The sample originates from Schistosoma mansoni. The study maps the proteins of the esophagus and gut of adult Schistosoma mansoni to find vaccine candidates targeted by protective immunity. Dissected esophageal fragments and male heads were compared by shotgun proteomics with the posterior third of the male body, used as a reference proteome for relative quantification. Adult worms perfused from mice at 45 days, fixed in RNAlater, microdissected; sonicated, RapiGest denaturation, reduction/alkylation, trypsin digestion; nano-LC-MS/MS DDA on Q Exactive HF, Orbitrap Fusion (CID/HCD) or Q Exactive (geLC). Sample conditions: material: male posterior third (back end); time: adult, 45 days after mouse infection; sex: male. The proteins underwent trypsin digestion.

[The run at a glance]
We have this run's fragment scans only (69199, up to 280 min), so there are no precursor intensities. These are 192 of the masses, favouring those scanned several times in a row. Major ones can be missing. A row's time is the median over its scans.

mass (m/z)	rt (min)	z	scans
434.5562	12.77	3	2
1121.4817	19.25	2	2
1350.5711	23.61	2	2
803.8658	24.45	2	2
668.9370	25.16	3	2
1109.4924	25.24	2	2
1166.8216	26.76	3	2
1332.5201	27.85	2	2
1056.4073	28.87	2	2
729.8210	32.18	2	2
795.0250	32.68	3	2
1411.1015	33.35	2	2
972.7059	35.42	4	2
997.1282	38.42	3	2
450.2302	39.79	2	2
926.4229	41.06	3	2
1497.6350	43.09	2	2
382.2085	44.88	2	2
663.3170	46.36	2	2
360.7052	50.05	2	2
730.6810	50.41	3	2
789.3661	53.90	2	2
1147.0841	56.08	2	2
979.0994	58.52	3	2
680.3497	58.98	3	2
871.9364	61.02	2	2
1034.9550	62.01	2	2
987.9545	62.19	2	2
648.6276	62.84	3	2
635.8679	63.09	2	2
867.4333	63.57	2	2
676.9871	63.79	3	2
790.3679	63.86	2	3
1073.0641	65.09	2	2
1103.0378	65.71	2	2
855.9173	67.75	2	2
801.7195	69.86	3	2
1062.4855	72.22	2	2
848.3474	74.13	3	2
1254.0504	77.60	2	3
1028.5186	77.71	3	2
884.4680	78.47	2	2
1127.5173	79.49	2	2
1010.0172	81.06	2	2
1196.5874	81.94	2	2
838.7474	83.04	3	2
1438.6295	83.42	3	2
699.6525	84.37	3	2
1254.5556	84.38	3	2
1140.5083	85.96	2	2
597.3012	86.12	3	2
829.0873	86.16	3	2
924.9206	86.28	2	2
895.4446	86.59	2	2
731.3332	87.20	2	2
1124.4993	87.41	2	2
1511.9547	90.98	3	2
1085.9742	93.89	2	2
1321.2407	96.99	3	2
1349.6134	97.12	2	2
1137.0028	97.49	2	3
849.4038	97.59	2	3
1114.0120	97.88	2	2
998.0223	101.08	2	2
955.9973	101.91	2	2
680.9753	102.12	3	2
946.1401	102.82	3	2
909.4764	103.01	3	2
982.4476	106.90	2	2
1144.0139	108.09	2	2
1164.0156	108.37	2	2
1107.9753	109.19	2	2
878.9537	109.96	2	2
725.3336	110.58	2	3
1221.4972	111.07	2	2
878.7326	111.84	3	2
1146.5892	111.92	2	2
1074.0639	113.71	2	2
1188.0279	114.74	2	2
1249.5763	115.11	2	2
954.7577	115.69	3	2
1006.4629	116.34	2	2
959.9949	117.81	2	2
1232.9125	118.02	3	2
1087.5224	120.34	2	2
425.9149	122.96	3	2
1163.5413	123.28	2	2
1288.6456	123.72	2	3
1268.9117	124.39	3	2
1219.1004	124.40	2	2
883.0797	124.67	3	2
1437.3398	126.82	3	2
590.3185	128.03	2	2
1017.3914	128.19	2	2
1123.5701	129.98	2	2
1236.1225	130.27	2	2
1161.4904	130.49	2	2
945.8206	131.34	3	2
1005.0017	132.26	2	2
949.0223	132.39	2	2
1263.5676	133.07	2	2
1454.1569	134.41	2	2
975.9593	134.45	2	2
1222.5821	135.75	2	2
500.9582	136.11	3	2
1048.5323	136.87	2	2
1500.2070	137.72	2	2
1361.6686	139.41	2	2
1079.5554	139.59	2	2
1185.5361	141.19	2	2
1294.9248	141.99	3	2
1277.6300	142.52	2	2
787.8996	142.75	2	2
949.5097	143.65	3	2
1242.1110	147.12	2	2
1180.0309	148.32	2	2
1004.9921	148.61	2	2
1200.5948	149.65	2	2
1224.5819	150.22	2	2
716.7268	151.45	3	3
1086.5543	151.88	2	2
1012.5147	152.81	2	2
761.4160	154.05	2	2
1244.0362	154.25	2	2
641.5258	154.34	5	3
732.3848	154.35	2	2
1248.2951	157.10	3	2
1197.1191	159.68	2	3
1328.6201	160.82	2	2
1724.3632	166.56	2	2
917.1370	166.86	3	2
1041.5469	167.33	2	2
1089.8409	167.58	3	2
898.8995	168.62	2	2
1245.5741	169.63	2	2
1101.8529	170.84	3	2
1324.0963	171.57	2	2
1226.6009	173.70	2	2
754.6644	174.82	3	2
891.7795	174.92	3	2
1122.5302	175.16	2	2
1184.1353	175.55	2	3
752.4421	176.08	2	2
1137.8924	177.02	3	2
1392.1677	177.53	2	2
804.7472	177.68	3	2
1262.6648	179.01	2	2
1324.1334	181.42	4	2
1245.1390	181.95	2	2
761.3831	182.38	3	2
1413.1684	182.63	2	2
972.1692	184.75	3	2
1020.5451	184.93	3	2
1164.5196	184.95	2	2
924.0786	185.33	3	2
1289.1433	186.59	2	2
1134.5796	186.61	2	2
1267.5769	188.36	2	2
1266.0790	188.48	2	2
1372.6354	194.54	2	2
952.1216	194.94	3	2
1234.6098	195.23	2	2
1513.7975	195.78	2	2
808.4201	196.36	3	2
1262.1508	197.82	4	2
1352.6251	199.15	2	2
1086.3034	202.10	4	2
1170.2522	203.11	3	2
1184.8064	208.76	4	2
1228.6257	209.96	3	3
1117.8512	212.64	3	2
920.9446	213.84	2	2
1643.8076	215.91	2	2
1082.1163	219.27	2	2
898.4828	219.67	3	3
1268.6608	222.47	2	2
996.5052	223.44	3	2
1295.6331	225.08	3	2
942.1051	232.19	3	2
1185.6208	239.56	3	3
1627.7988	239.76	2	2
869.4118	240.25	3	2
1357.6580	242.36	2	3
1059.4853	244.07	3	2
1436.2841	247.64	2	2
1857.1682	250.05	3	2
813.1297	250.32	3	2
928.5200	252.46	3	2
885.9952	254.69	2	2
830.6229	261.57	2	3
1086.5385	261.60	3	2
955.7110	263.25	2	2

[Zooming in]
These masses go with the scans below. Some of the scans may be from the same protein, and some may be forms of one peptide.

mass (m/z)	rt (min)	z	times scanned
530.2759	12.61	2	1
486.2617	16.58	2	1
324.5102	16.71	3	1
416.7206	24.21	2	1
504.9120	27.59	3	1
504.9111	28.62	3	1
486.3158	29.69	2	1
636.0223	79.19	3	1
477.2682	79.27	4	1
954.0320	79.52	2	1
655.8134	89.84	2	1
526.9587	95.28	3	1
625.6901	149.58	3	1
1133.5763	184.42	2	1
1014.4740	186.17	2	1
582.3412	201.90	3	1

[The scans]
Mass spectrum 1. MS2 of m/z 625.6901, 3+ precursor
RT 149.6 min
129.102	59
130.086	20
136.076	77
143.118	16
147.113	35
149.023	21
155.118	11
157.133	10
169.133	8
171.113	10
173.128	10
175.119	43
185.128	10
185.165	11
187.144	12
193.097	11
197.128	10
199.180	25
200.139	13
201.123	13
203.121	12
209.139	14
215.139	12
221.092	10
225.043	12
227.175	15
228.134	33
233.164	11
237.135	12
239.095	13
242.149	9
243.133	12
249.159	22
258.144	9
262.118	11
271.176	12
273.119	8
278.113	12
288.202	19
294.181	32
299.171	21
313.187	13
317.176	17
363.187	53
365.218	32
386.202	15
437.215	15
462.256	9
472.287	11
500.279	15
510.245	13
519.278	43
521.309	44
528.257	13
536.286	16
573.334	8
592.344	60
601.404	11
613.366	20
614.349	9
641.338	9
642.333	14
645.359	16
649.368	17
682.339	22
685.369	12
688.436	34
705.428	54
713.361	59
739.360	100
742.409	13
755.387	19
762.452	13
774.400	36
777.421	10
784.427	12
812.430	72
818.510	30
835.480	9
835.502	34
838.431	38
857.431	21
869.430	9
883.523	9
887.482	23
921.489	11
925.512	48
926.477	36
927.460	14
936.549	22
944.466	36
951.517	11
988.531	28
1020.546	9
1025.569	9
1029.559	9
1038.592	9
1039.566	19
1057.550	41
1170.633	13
Possible peptides:
1) KVSGGALEDSLLIAGVAFK, probability 99%
Annotation: y6 = 592.344, y1-H2O = 129.102, y7 = 705.428, y5 = 521.309, b11 = 1057.550, b10 = 944.466, y1 = 147.113, int AGV = 228.134, y2 = 294.181, y3 = 365.218, y8 = 818.510, int GGAL = 299.171, b9 = 857.431, b7 = 613.366, y1-NH3 = 130.086, b6 = 500.279, b12 = 1170.633, b8 = 742.409, a6 = 472.287, int GAL = 242.149, a11 = 1029.559, int SGGA = 273.119

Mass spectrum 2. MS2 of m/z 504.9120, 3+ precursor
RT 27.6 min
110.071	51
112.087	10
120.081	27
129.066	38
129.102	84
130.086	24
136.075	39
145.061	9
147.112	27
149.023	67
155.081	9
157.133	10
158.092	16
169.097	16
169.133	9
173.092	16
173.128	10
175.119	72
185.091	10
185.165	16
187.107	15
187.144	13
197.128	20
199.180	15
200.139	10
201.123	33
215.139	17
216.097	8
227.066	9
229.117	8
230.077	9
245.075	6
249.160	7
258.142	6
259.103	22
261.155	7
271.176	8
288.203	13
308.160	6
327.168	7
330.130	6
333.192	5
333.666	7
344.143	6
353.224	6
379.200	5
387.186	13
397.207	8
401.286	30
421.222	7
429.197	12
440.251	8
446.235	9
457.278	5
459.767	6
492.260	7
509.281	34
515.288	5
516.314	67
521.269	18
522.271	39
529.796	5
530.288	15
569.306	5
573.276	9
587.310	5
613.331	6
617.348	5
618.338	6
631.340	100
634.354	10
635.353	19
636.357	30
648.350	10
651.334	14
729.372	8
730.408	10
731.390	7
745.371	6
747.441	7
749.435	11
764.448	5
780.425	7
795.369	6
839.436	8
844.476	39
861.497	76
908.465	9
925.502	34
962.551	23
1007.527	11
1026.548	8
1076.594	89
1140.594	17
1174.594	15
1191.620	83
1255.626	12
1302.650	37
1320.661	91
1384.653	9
Possible peptides:
1) GAEDNTPVRPPGM(+15.99)R, probability 90%
Annotation: y12-CH4SO = 1320.661, y10-CH4SO = 1076.594, y11-CH4SO = 1191.620, y1 = 175.119, b2 = 129.066, y5-CH4SO = 509.281, y8 = 925.502, y9-CH4SO = 962.551, y10 = 1140.594, y1-NH3 = 158.092, y11 = 1255.626, imm(R-NH3) = 112.087, y12 = 1384.653, y8-NH3 = 908.465, y5 = 573.276, y6 = 729.372, y9 = 1026.548, y7-CH4SO = 764.448

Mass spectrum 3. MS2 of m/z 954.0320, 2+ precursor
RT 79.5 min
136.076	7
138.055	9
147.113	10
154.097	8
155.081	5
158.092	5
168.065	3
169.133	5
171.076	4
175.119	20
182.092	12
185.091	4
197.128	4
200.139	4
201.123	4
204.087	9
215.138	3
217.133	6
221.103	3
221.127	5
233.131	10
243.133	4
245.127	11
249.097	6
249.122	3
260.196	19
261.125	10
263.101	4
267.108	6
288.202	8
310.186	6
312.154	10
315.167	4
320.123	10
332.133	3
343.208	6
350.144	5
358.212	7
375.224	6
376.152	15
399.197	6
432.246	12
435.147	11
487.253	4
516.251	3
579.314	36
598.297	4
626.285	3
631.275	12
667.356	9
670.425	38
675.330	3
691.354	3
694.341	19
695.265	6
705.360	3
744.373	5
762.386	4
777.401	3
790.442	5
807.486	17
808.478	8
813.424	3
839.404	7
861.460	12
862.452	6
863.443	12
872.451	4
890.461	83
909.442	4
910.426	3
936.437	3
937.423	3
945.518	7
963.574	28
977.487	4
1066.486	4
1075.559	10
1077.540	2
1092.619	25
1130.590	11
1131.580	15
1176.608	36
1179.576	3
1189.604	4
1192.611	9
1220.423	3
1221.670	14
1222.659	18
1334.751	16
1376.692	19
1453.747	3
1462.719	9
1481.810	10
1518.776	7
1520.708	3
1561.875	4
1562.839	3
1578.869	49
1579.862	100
Possible peptides:
1) QAKPFLEEGVHPSVIVR isolated at M+1, probability 99%
Annotation: y14 isotope = 1579.862, y14 = 1578.869, y6 = 670.425, y9 = 963.574, y10 = 1092.619, y1 = 175.119, y7 = 807.486, y12 = 1334.751, y11 = 1221.670, b2-H2O = 182.092, y13 = 1481.810, b12^2 = 667.356, int PFL = 358.212, b3-H2O = 310.186, y1-NH3 = 158.092, int PFLE = 487.253

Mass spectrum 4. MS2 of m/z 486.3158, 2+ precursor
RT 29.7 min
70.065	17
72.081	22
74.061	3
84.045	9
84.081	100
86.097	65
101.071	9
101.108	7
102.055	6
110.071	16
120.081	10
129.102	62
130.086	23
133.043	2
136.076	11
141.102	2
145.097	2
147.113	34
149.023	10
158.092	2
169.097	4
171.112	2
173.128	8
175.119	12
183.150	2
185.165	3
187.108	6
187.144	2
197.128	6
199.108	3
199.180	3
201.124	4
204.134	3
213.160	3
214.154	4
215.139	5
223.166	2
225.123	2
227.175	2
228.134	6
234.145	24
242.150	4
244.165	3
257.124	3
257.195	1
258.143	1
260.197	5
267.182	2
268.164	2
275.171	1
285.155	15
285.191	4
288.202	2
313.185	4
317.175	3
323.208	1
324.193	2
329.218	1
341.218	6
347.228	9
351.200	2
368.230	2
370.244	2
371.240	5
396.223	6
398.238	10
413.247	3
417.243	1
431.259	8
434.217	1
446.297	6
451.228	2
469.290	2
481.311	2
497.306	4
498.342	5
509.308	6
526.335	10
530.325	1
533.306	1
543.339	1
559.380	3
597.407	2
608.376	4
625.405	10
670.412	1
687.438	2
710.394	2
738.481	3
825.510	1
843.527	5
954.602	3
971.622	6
Possible peptides:
1) KGVQIVLSK, probability 99%
Annotation: imm(K-NH3) = 84.081, imm(L/I) = 86.097, y1-H2O = 129.102, y1 = 147.113, y2 = 234.145, y1-NH3 = 130.086, imm(V) = 72.081, int GVQ = 285.155, b6 = 625.405, b5 = 526.335, int GVQI = 398.238, y3 = 347.228, imm(Q) = 101.071, imm(Q-NH3) = 84.045, a1 = 101.108, b4-NH3 = 396.223, int VQI = 341.218, prec = 971.622, b5-NH3 = 509.308, y4 = 446.297, y8 = 843.527, y4-NH3^2 = 215.139, a5 = 498.342, b6-NH3 = 608.376, b2-NH3 = 169.097, b3 = 285.191, y5 = 559.380, b4 = 413.247, b7 = 738.481, a6 = 597.407, y6 = 687.438, b3-H2O = 267.182, b3-NH3 = 268.164, b8 = 825.510, y3-H2O = 329.218, y6-NH3 = 670.412, a3 = 257.195

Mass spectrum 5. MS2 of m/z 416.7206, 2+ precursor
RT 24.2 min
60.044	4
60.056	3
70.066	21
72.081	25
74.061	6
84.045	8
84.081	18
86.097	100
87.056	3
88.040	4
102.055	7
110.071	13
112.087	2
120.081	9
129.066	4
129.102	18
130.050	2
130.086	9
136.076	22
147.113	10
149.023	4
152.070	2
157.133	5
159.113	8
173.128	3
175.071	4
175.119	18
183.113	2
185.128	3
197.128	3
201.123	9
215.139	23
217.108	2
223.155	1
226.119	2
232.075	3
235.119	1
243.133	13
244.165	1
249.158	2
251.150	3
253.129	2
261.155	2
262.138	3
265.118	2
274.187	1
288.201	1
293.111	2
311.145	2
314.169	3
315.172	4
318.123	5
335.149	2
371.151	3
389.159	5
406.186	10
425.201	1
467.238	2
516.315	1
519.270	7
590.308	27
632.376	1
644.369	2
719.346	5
Possible peptides:
1) LEAIAC(+57.02)R, probability 99%
Annotation: imm(L/I) = 86.097, y5 = 590.308, a2 = 215.139, y1 = 175.119, b2 = 243.133, y3 = 406.186, imm(E-H2O) = 84.045, imm(E) = 102.055, y4 = 519.270, y3-NH3 = 389.159, y6 = 719.346, y2-NH3 = 318.123, int AI-CO = 157.133, b3 = 314.169, int AI = 185.128, int AC(+57.02) = 232.075, imm(R-NH3) = 112.087, y2 = 335.149

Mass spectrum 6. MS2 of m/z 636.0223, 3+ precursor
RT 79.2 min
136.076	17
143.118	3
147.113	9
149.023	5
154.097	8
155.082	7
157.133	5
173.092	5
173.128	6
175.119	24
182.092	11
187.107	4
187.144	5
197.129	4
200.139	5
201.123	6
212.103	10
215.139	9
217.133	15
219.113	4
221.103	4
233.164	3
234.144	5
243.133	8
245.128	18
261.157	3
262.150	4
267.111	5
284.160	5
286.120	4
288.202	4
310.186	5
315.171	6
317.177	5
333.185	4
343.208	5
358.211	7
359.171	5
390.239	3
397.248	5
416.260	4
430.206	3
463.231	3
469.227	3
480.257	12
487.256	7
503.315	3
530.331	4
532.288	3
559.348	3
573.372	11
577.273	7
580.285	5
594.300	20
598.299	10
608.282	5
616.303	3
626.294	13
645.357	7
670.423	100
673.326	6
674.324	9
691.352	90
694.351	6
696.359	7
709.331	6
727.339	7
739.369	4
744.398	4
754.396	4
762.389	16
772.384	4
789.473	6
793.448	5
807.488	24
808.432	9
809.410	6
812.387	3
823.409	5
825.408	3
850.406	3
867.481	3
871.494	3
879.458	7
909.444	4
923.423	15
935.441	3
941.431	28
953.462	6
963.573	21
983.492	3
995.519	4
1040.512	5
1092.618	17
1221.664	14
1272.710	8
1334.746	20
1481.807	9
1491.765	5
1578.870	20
Possible peptides:
1) QAKPFLEEGVHPSVIVR, probability 99%
Annotation: y6 = 670.423, y7 = 807.488, y1 = 175.119, y9 = 963.573, y12 = 1334.746, y14 = 1578.870, y10 = 1092.618, y11 = 1221.664, b2-H2O = 182.092, y5 = 573.372, y13 = 1481.807, b15-NH3^2 = 808.432, int PFL = 358.211, int PFLE = 487.256, y7-H2O = 789.473, int PSV = 284.160, b3-H2O = 310.186, b6^2 = 343.208, int PSVI = 397.248, b9-NH3 = 983.492, int PFLEE = 616.303

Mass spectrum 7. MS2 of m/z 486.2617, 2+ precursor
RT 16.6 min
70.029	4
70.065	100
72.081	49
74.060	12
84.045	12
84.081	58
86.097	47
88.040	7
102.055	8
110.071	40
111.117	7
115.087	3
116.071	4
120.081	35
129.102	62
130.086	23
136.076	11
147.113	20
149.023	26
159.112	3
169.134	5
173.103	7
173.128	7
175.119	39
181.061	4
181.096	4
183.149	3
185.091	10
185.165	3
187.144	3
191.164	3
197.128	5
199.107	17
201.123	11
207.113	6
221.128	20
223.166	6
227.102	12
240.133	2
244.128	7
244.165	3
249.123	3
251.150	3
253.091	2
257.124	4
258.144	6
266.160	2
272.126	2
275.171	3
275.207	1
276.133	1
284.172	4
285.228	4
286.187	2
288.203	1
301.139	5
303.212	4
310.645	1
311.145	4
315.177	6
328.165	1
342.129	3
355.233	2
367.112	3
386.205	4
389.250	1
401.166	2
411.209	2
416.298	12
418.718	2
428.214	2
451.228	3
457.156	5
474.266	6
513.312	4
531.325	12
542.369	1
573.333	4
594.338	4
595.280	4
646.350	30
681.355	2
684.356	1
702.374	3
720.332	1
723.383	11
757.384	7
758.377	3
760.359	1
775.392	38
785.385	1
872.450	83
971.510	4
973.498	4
Possible peptides:
1) VPEDDLKR, probability 99%
Annotation: imm(P) = 70.065, y7 = 872.450, imm(K-NH3) = 84.081, imm(V) = 72.081, imm(L/I) = 86.097, y1 = 175.119, y6 = 775.392, y5 = 646.350, int PE-CO = 199.107, int PE = 227.102, imm(E-H2O) = 84.045, y4 = 531.325, y3 = 416.298, imm(E) = 102.055, y6-H2O = 757.384, imm(D) = 88.040, a2 = 169.134, b2 = 197.128, int PEDD = 457.156, y4-H2O = 513.312, y2 = 303.212, prec = 971.510, int PED = 342.129, y2-NH3 = 286.187, y7-NH3^2 = 428.214

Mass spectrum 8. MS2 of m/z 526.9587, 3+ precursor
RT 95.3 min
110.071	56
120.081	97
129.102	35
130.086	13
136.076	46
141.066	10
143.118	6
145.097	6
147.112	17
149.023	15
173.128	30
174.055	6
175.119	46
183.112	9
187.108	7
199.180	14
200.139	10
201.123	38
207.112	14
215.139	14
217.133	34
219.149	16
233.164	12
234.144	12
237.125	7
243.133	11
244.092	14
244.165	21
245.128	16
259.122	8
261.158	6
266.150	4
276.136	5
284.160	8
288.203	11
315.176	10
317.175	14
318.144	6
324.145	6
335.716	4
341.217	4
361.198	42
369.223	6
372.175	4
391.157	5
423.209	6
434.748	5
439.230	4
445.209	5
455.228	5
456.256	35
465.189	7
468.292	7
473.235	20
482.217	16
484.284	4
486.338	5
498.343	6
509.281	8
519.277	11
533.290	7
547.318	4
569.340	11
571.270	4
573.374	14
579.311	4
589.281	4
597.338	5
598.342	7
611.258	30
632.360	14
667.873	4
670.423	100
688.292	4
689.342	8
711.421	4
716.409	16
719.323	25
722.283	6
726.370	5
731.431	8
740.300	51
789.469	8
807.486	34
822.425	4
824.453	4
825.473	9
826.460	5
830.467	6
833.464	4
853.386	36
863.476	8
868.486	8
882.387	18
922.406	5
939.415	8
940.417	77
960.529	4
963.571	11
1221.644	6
Relative to scan 6, this peptide measures about 327.19 Da lighter. Shared peaks include scan 6's y1, y5, y6, y7 and y9.
Possible peptides:
1) PFLEEGVHPSVIVR, probability 98%
Annotation: y6 = 670.423, imm(F) = 120.081, imm(H) = 110.071, y1 = 175.119, y7 = 807.486, a2 = 217.133, b2 = 245.128, y5 = 573.374, y9 = 963.571, y7-H2O = 789.469, int PSV = 284.160, b8^2 = 455.228, y4 = 486.338, y12^2 = 667.873, int LEE = 372.175, int PSV-H2O = 266.150, y6^2 = 335.716

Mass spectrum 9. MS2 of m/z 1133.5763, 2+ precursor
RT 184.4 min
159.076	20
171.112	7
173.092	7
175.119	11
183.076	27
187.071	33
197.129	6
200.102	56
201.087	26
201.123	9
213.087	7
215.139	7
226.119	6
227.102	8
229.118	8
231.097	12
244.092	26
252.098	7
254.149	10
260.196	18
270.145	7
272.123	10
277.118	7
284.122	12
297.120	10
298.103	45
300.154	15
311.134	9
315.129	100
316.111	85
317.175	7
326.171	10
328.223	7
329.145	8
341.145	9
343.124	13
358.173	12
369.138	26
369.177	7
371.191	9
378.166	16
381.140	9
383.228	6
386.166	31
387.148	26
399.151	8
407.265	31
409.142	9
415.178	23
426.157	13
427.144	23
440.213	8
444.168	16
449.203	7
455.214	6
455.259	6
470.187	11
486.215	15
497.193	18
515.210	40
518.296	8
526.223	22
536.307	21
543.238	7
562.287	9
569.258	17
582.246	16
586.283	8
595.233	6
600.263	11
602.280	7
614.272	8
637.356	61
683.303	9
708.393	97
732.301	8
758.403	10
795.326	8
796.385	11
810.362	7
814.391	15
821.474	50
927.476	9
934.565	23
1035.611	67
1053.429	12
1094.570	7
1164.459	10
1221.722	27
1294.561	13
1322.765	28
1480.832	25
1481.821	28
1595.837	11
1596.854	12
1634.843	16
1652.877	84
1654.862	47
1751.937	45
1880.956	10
Possible peptides:
1) AQDAEVGDGTTSVTLLATEFLK, probability 99%
Annotation: b3 = 315.129, y6 = 708.393, int DAE = 316.111, y16 = 1652.877, y9 = 1035.611, y5 = 637.356, b2 = 200.102, y7 = 821.474, y17 = 1751.937, b3-NH3 = 298.103, b5 = 515.210, int DA = 187.071, b4 = 386.166, y3 = 407.265, y12 = 1322.765, y11 = 1221.722, b2-NH3 = 183.076, int AE = 201.087, b4-NH3 = 369.138, int QD = 244.092, y14 = 1480.832, y8 = 934.565, y4 = 536.307, int GT = 159.076, y2 = 260.196, b5-H2O = 497.193, y16-H2O = 1634.843, int TEF = 378.166, int AEV = 300.154, a4 = 358.173, y15 isotope = 1596.854, int TE = 231.097, y15 = 1595.837, int VGD = 272.123, y18 = 1880.956, b3-H2O = 297.120, int VT = 201.123, a6 = 586.283, int EV = 229.118, int VGDG = 329.145, b6 = 614.272, y4-H2O = 518.296, int TL = 215.139, int AT = 173.092, int ATEF = 449.203, int TE-H2O = 213.087, int EF = 277.118, int TLL = 328.223, int TL-H2O = 197.129

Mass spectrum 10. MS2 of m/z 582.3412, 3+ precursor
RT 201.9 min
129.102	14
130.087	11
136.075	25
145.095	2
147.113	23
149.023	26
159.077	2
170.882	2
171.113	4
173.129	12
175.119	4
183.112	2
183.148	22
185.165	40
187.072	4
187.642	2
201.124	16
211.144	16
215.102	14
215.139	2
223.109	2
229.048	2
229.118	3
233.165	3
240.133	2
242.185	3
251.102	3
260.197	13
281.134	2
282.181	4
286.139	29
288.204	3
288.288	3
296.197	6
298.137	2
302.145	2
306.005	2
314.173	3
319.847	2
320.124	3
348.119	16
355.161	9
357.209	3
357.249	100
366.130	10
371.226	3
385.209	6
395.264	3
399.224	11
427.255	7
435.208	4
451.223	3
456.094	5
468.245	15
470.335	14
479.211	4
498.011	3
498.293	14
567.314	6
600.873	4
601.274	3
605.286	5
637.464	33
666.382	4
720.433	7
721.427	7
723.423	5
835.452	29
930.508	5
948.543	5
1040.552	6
Possible peptides:
1) LVVDAVSLLDSYLPLK, probability 99%
Annotation: y3 = 357.249, a2 = 185.165, int VDA = 286.139, y7 = 835.452, imm(Y) = 136.075, y1 = 147.113, int LP-CO = 183.148, int SL = 201.124, int DSY-H2O = 348.119, int LP = 211.144, y1-H2O = 129.102, b5 = 498.293, y4 = 470.335, int VD = 215.102, y2 = 260.197, int SL-CO = 173.129, y1-NH3 = 130.087, int DSY = 366.130, y6 = 720.433, b4 = 427.255, int VVDA = 385.209, y8 = 948.543, int LDSY = 479.211, int AV = 171.113, b7-H2O = 666.382, int DA = 187.072, int SY = 251.102, int LD = 229.118, y2-H2O = 242.185, int VVD = 314.173, int DA-CO = 159.077, int SY-CO = 223.109, int SL-H2O = 183.112

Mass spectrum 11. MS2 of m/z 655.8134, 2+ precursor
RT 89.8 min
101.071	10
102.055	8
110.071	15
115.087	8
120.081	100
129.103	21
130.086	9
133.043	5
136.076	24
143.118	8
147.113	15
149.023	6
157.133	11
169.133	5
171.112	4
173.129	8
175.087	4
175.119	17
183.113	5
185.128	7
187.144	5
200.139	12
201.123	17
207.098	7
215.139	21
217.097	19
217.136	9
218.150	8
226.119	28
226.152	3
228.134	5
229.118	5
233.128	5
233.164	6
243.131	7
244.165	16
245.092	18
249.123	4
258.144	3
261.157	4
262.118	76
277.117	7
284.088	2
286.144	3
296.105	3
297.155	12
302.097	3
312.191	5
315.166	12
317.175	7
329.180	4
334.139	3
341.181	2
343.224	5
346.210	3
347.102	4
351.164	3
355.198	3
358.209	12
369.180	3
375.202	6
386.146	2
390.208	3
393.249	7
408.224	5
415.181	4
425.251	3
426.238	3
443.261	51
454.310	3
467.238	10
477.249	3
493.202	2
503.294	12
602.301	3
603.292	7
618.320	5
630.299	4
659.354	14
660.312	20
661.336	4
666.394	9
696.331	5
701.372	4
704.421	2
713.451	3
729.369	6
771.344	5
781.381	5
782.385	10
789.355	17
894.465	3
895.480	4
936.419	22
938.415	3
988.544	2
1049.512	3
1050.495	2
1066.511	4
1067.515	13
Possible peptides:
1) FNIFEGC(+57.02)PQAK, probability 99%
Annotation: imm(F) = 120.081, b2 = 262.118, y4 = 443.261, int PQ = 226.119, y8 = 936.419, y1-H2O = 129.103, y6 = 660.312, b2-NH3 = 245.092, y7 = 789.355, y2-NH3 = 201.123, y1 = 147.113, y2-H2O = 200.139, int PQA = 297.155, imm(Q) = 101.071, y1-NH3 = 130.086, y2 = 218.150, imm(E) = 102.055, int FE = 277.117, y5 = 603.292, int IF-CO = 233.164, b3 = 375.202, imm(C(cam)) = 133.043, y7-H2O = 771.344, int NI = 228.134, int EGC(+57.02) = 347.102, int FE-CO = 249.123, int IF = 261.157, y3-NH3 = 329.180, y9 = 1049.512, int FEG = 334.139, y3 = 346.210, y4-H2O = 425.251, y4-NH3 = 426.238, int C(+57.02)PQ = 386.146

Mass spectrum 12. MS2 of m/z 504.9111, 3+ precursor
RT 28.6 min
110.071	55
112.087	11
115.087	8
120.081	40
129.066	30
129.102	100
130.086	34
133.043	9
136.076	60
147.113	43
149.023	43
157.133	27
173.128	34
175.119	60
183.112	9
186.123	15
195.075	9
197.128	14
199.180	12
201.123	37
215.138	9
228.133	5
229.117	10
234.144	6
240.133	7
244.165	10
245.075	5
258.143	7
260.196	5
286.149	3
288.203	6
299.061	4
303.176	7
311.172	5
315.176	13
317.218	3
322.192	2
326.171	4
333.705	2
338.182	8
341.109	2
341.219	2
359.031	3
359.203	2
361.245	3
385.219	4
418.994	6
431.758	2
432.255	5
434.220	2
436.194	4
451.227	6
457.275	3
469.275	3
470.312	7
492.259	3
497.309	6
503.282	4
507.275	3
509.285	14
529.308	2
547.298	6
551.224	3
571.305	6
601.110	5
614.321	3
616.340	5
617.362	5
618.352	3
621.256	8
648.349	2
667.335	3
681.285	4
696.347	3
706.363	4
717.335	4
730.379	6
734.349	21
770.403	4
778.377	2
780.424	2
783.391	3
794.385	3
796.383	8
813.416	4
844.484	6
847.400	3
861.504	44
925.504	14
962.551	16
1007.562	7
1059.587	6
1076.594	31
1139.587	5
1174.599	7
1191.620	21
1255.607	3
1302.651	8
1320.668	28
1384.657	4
The same precursor as scan 2. Recurring here: scan 2's b2, y1, y8, y11 and y12.
Possible peptides:
1) GAEDNTPVRPPGM(+15.99)R, probability 90%
Annotation: y1 = 175.119, y8-CH4SO = 861.504, y10-CH4SO = 1076.594, b2 = 129.066, y12-CH4SO = 1320.668, y11-CH4SO = 1191.620, y9-CH4SO = 962.551, y8 = 925.504, y5-CH4SO = 509.285, y3-CH4SO = 315.176, imm(R-NH3) = 112.087, y12 = 1384.657, y11 = 1255.607

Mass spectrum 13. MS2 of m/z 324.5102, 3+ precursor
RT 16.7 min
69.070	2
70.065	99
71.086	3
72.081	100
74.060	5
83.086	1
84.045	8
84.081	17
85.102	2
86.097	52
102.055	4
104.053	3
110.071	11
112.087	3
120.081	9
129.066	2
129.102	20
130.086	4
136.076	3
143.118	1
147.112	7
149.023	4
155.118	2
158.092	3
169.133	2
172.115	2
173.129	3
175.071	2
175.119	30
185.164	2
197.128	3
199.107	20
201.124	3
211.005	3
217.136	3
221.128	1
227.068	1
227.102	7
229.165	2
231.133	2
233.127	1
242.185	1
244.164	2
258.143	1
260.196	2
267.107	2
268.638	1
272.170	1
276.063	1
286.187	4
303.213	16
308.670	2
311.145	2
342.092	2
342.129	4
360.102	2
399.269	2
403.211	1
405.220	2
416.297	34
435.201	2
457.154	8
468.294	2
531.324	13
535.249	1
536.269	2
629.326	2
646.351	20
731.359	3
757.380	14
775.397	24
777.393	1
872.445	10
Same neutral mass as scan 7, at another charge and at about the same time. The peaks in common include that scan's b2, y1, y2, y3, y4, y5, y6 and y7.
Possible peptides:
1) VPEDDLKR, probability 99%
Annotation: imm(V) = 72.081, imm(P) = 70.065, imm(L/I) = 86.097, y3 = 416.297, y1 = 175.119, y6 = 775.397, y5 = 646.351, int PE-CO = 199.107, imm(K-NH3) = 84.081, y2 = 303.213, y6-H2O = 757.380, y4 = 531.324, y7 = 872.445, int PEDD = 457.154, imm(E-H2O) = 84.045, int PE = 227.102, int PED = 342.129, y2-NH3 = 286.187, imm(E) = 102.055, b2 = 197.128, y1-NH3 = 158.092, imm(R-NH3) = 112.087, int EDD = 360.102, y5-NH3 = 629.326, y3-NH3 = 399.269, a2 = 169.133, int EDD-H2O = 342.092, int LK = 242.185

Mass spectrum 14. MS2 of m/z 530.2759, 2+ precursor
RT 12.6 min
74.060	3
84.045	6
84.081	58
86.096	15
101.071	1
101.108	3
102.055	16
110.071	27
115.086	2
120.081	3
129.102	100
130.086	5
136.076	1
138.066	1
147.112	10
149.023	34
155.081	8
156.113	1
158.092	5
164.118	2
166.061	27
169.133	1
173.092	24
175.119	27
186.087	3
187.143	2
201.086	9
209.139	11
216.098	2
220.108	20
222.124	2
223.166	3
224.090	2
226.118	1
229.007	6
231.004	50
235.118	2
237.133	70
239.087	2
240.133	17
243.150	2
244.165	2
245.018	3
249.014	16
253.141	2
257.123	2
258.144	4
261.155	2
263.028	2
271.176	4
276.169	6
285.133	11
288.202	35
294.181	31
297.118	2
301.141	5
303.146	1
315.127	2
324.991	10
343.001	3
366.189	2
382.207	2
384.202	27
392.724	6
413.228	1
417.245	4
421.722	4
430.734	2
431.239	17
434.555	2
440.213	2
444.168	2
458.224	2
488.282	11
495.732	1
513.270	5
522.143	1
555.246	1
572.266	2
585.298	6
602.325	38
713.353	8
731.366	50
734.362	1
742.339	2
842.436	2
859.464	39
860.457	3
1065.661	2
Possible peptides:
1) AEKENAEIR, probability 99%
Annotation: imm(K-NH3) = 84.081, y6 = 731.366, y7 = 859.464, y5 = 602.325, y2 = 288.202, y1 = 175.119, a2 = 173.092, imm(E) = 102.055, imm(L/I) = 86.096, y4 = 488.282, b2 = 201.086, y6-H2O = 713.353, imm(E-H2O) = 84.045, y5-NH3 = 585.298, y1-NH3 = 158.092, y7-NH3^2 = 421.722, y2-NH3 = 271.176, y3 = 417.245, imm(K) = 101.108, b4 = 458.224, int ENA = 315.127, int ENA-H2O = 297.118, b4-H2O = 440.213, y7-NH3 = 842.436, b5 = 572.266, int ENAE = 444.168, y6^2 = 366.189

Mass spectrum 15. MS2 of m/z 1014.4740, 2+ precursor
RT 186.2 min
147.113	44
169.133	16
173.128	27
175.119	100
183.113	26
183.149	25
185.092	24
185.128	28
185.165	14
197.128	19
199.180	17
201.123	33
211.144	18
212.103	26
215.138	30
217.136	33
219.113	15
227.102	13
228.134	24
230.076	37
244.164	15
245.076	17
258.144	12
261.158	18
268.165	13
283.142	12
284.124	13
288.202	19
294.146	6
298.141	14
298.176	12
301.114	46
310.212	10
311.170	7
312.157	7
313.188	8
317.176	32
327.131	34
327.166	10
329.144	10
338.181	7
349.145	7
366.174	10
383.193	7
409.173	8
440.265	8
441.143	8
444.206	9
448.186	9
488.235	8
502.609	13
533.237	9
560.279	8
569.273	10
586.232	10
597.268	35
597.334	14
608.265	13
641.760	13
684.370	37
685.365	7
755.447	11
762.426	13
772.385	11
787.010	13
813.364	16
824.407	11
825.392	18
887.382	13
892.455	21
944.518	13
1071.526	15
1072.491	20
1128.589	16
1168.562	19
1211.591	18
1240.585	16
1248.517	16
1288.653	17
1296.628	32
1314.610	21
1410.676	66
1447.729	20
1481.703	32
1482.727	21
Possible peptides:
1) NDAFVAGGGAAEMELSGYLR, probability 90%
Annotation: y1 = 175.119, y14 = 1410.676, b3 = 301.114, b2 = 230.076, y12 = 1296.628, y15 = 1481.703, int VAG = 228.134, y2 = 288.202, y10 = 1168.562, int LSG = 258.144, int GAAE = 329.144, b4 = 448.186

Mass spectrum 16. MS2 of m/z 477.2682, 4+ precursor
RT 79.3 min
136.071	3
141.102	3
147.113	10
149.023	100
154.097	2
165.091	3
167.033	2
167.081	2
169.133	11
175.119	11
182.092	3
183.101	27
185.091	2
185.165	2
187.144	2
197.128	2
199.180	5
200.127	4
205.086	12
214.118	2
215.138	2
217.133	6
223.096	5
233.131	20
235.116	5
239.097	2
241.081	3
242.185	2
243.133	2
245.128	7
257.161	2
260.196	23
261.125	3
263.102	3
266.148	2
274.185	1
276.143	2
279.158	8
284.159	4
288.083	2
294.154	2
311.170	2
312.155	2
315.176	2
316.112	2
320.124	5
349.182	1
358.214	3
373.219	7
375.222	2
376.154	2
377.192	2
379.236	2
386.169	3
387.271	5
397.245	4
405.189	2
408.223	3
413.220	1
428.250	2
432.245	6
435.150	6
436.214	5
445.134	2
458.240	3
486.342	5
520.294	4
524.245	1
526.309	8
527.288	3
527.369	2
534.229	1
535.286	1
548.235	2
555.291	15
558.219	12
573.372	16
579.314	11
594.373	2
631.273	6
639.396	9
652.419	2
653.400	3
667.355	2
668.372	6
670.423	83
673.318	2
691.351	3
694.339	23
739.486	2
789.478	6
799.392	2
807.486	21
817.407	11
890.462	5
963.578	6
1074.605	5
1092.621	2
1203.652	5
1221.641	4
The same neutral mass as scan 6, in a different charge state and at about the same time. Recurring here: scan 6's y1, y5, y6, y7, y9, y10 and y11.
Possible peptides:
1) QAKPFLEEGVHPSVIVR, probability 99%
Annotation: y6 = 670.423, y7 = 807.486, y5 = 573.372, b5-NH3 = 555.291, y1 = 175.119, y9 = 963.578, b6-NH3 = 668.372, y7-H2O = 789.478, y10-H2O = 1074.605, y11-H2O = 1203.652, y4 = 486.342, y3 = 387.271, y11 = 1221.641, int PSV = 284.159, int PSVI = 397.245, y6-NH3 = 653.400, b4-NH3 = 408.223, int PFL = 358.214, b2-H2O = 182.092, b12^2 = 667.355, y10 = 1092.621, y6-H2O = 652.419, b3-NH3 = 311.170, int GVH = 294.154, int PSV-H2O = 266.148, y2-NH3 = 257.161, int PFLEEG = 673.318, int EEG = 316.112, y2 = 274.185
Probable co-eluting peptide: M(+15.99)IDFGDLK (2+, m/z 477.73): y1 = 147.113, y2 = 260.196, b2 = 261.125, y3 = 375.222, b3 = 376.154, y4 = 432.245, y5 = 579.314, y6 = 694.339

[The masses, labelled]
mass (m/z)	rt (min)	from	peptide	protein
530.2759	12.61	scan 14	AEKENAEIR	T-complex protein 1 subunit eta (A0A3Q0KPW4)
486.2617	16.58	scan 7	VPEDDLKR	T-complex protein 1 subunit eta (A0A3Q0KPW4)
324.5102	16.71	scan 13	VPEDDLKR	T-complex protein 1 subunit eta (A0A3Q0KPW4)
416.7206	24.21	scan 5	LEAIAC(+57.02)R	T-complex protein 1 subunit eta (A0A3Q0KPW4)
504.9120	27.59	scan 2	GAEDNTPVRPPGM(+15.99)R	T-complex protein 1 subunit eta (A0A3Q0KPW4)
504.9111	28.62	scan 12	GAEDNTPVRPPGM(+15.99)R	T-complex protein 1 subunit eta (A0A3Q0KPW4)
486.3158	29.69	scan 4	KGVQIVLSK	T-complex protein 1 subunit eta (A0A3Q0KPW4)
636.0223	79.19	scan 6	QAKPFLEEGVHPSVIVR	T-complex protein 1 subunit eta (A0A3Q0KPW4)
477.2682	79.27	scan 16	QAKPFLEEGVHPSVIVR	T-complex protein 1 subunit eta (A0A3Q0KPW4)
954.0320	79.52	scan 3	QAKPFLEEGVHPSVIVR isolated at M+1	T-complex protein 1 subunit eta (A0A3Q0KPW4)
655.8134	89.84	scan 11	FNIFEGC(+57.02)PQAK	T-complex protein 1 subunit eta (A0A3Q0KPW4)
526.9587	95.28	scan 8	PFLEEGVHPSVIVR	T-complex protein 1 subunit eta (A0A3Q0KPW4)
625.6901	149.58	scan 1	KVSGGALEDSLLIAGVAFK	T-complex protein 1 subunit eta (A0A3Q0KPW4)
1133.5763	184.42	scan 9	AQDAEVGDGTTSVTLLATEFLK	T-complex protein 1 subunit eta (A0A3Q0KPW4)
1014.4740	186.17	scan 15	NDAFVAGGGAAEMELSGYLR	T-complex protein 1 subunit eta (A0A3Q0KPW4)
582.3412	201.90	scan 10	LVVDAVSLLDSYLPLK	T-complex protein 1 subunit eta (A0A3Q0KPW4)

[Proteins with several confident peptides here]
- Scans 1, 2, 3, 4, 5, 6, 7, 8, 9, 10, 11, 12, 13, 14, 15 and 16: 12 peptides of T-complex protein 1 subunit eta (A0A3Q0KPW4). These scans cover residues 86-124, 137-143, 179-194, 200-218, 249-257, 285-293, 315-322, 359-369, 403-422 and 528-541 of its 542 residues.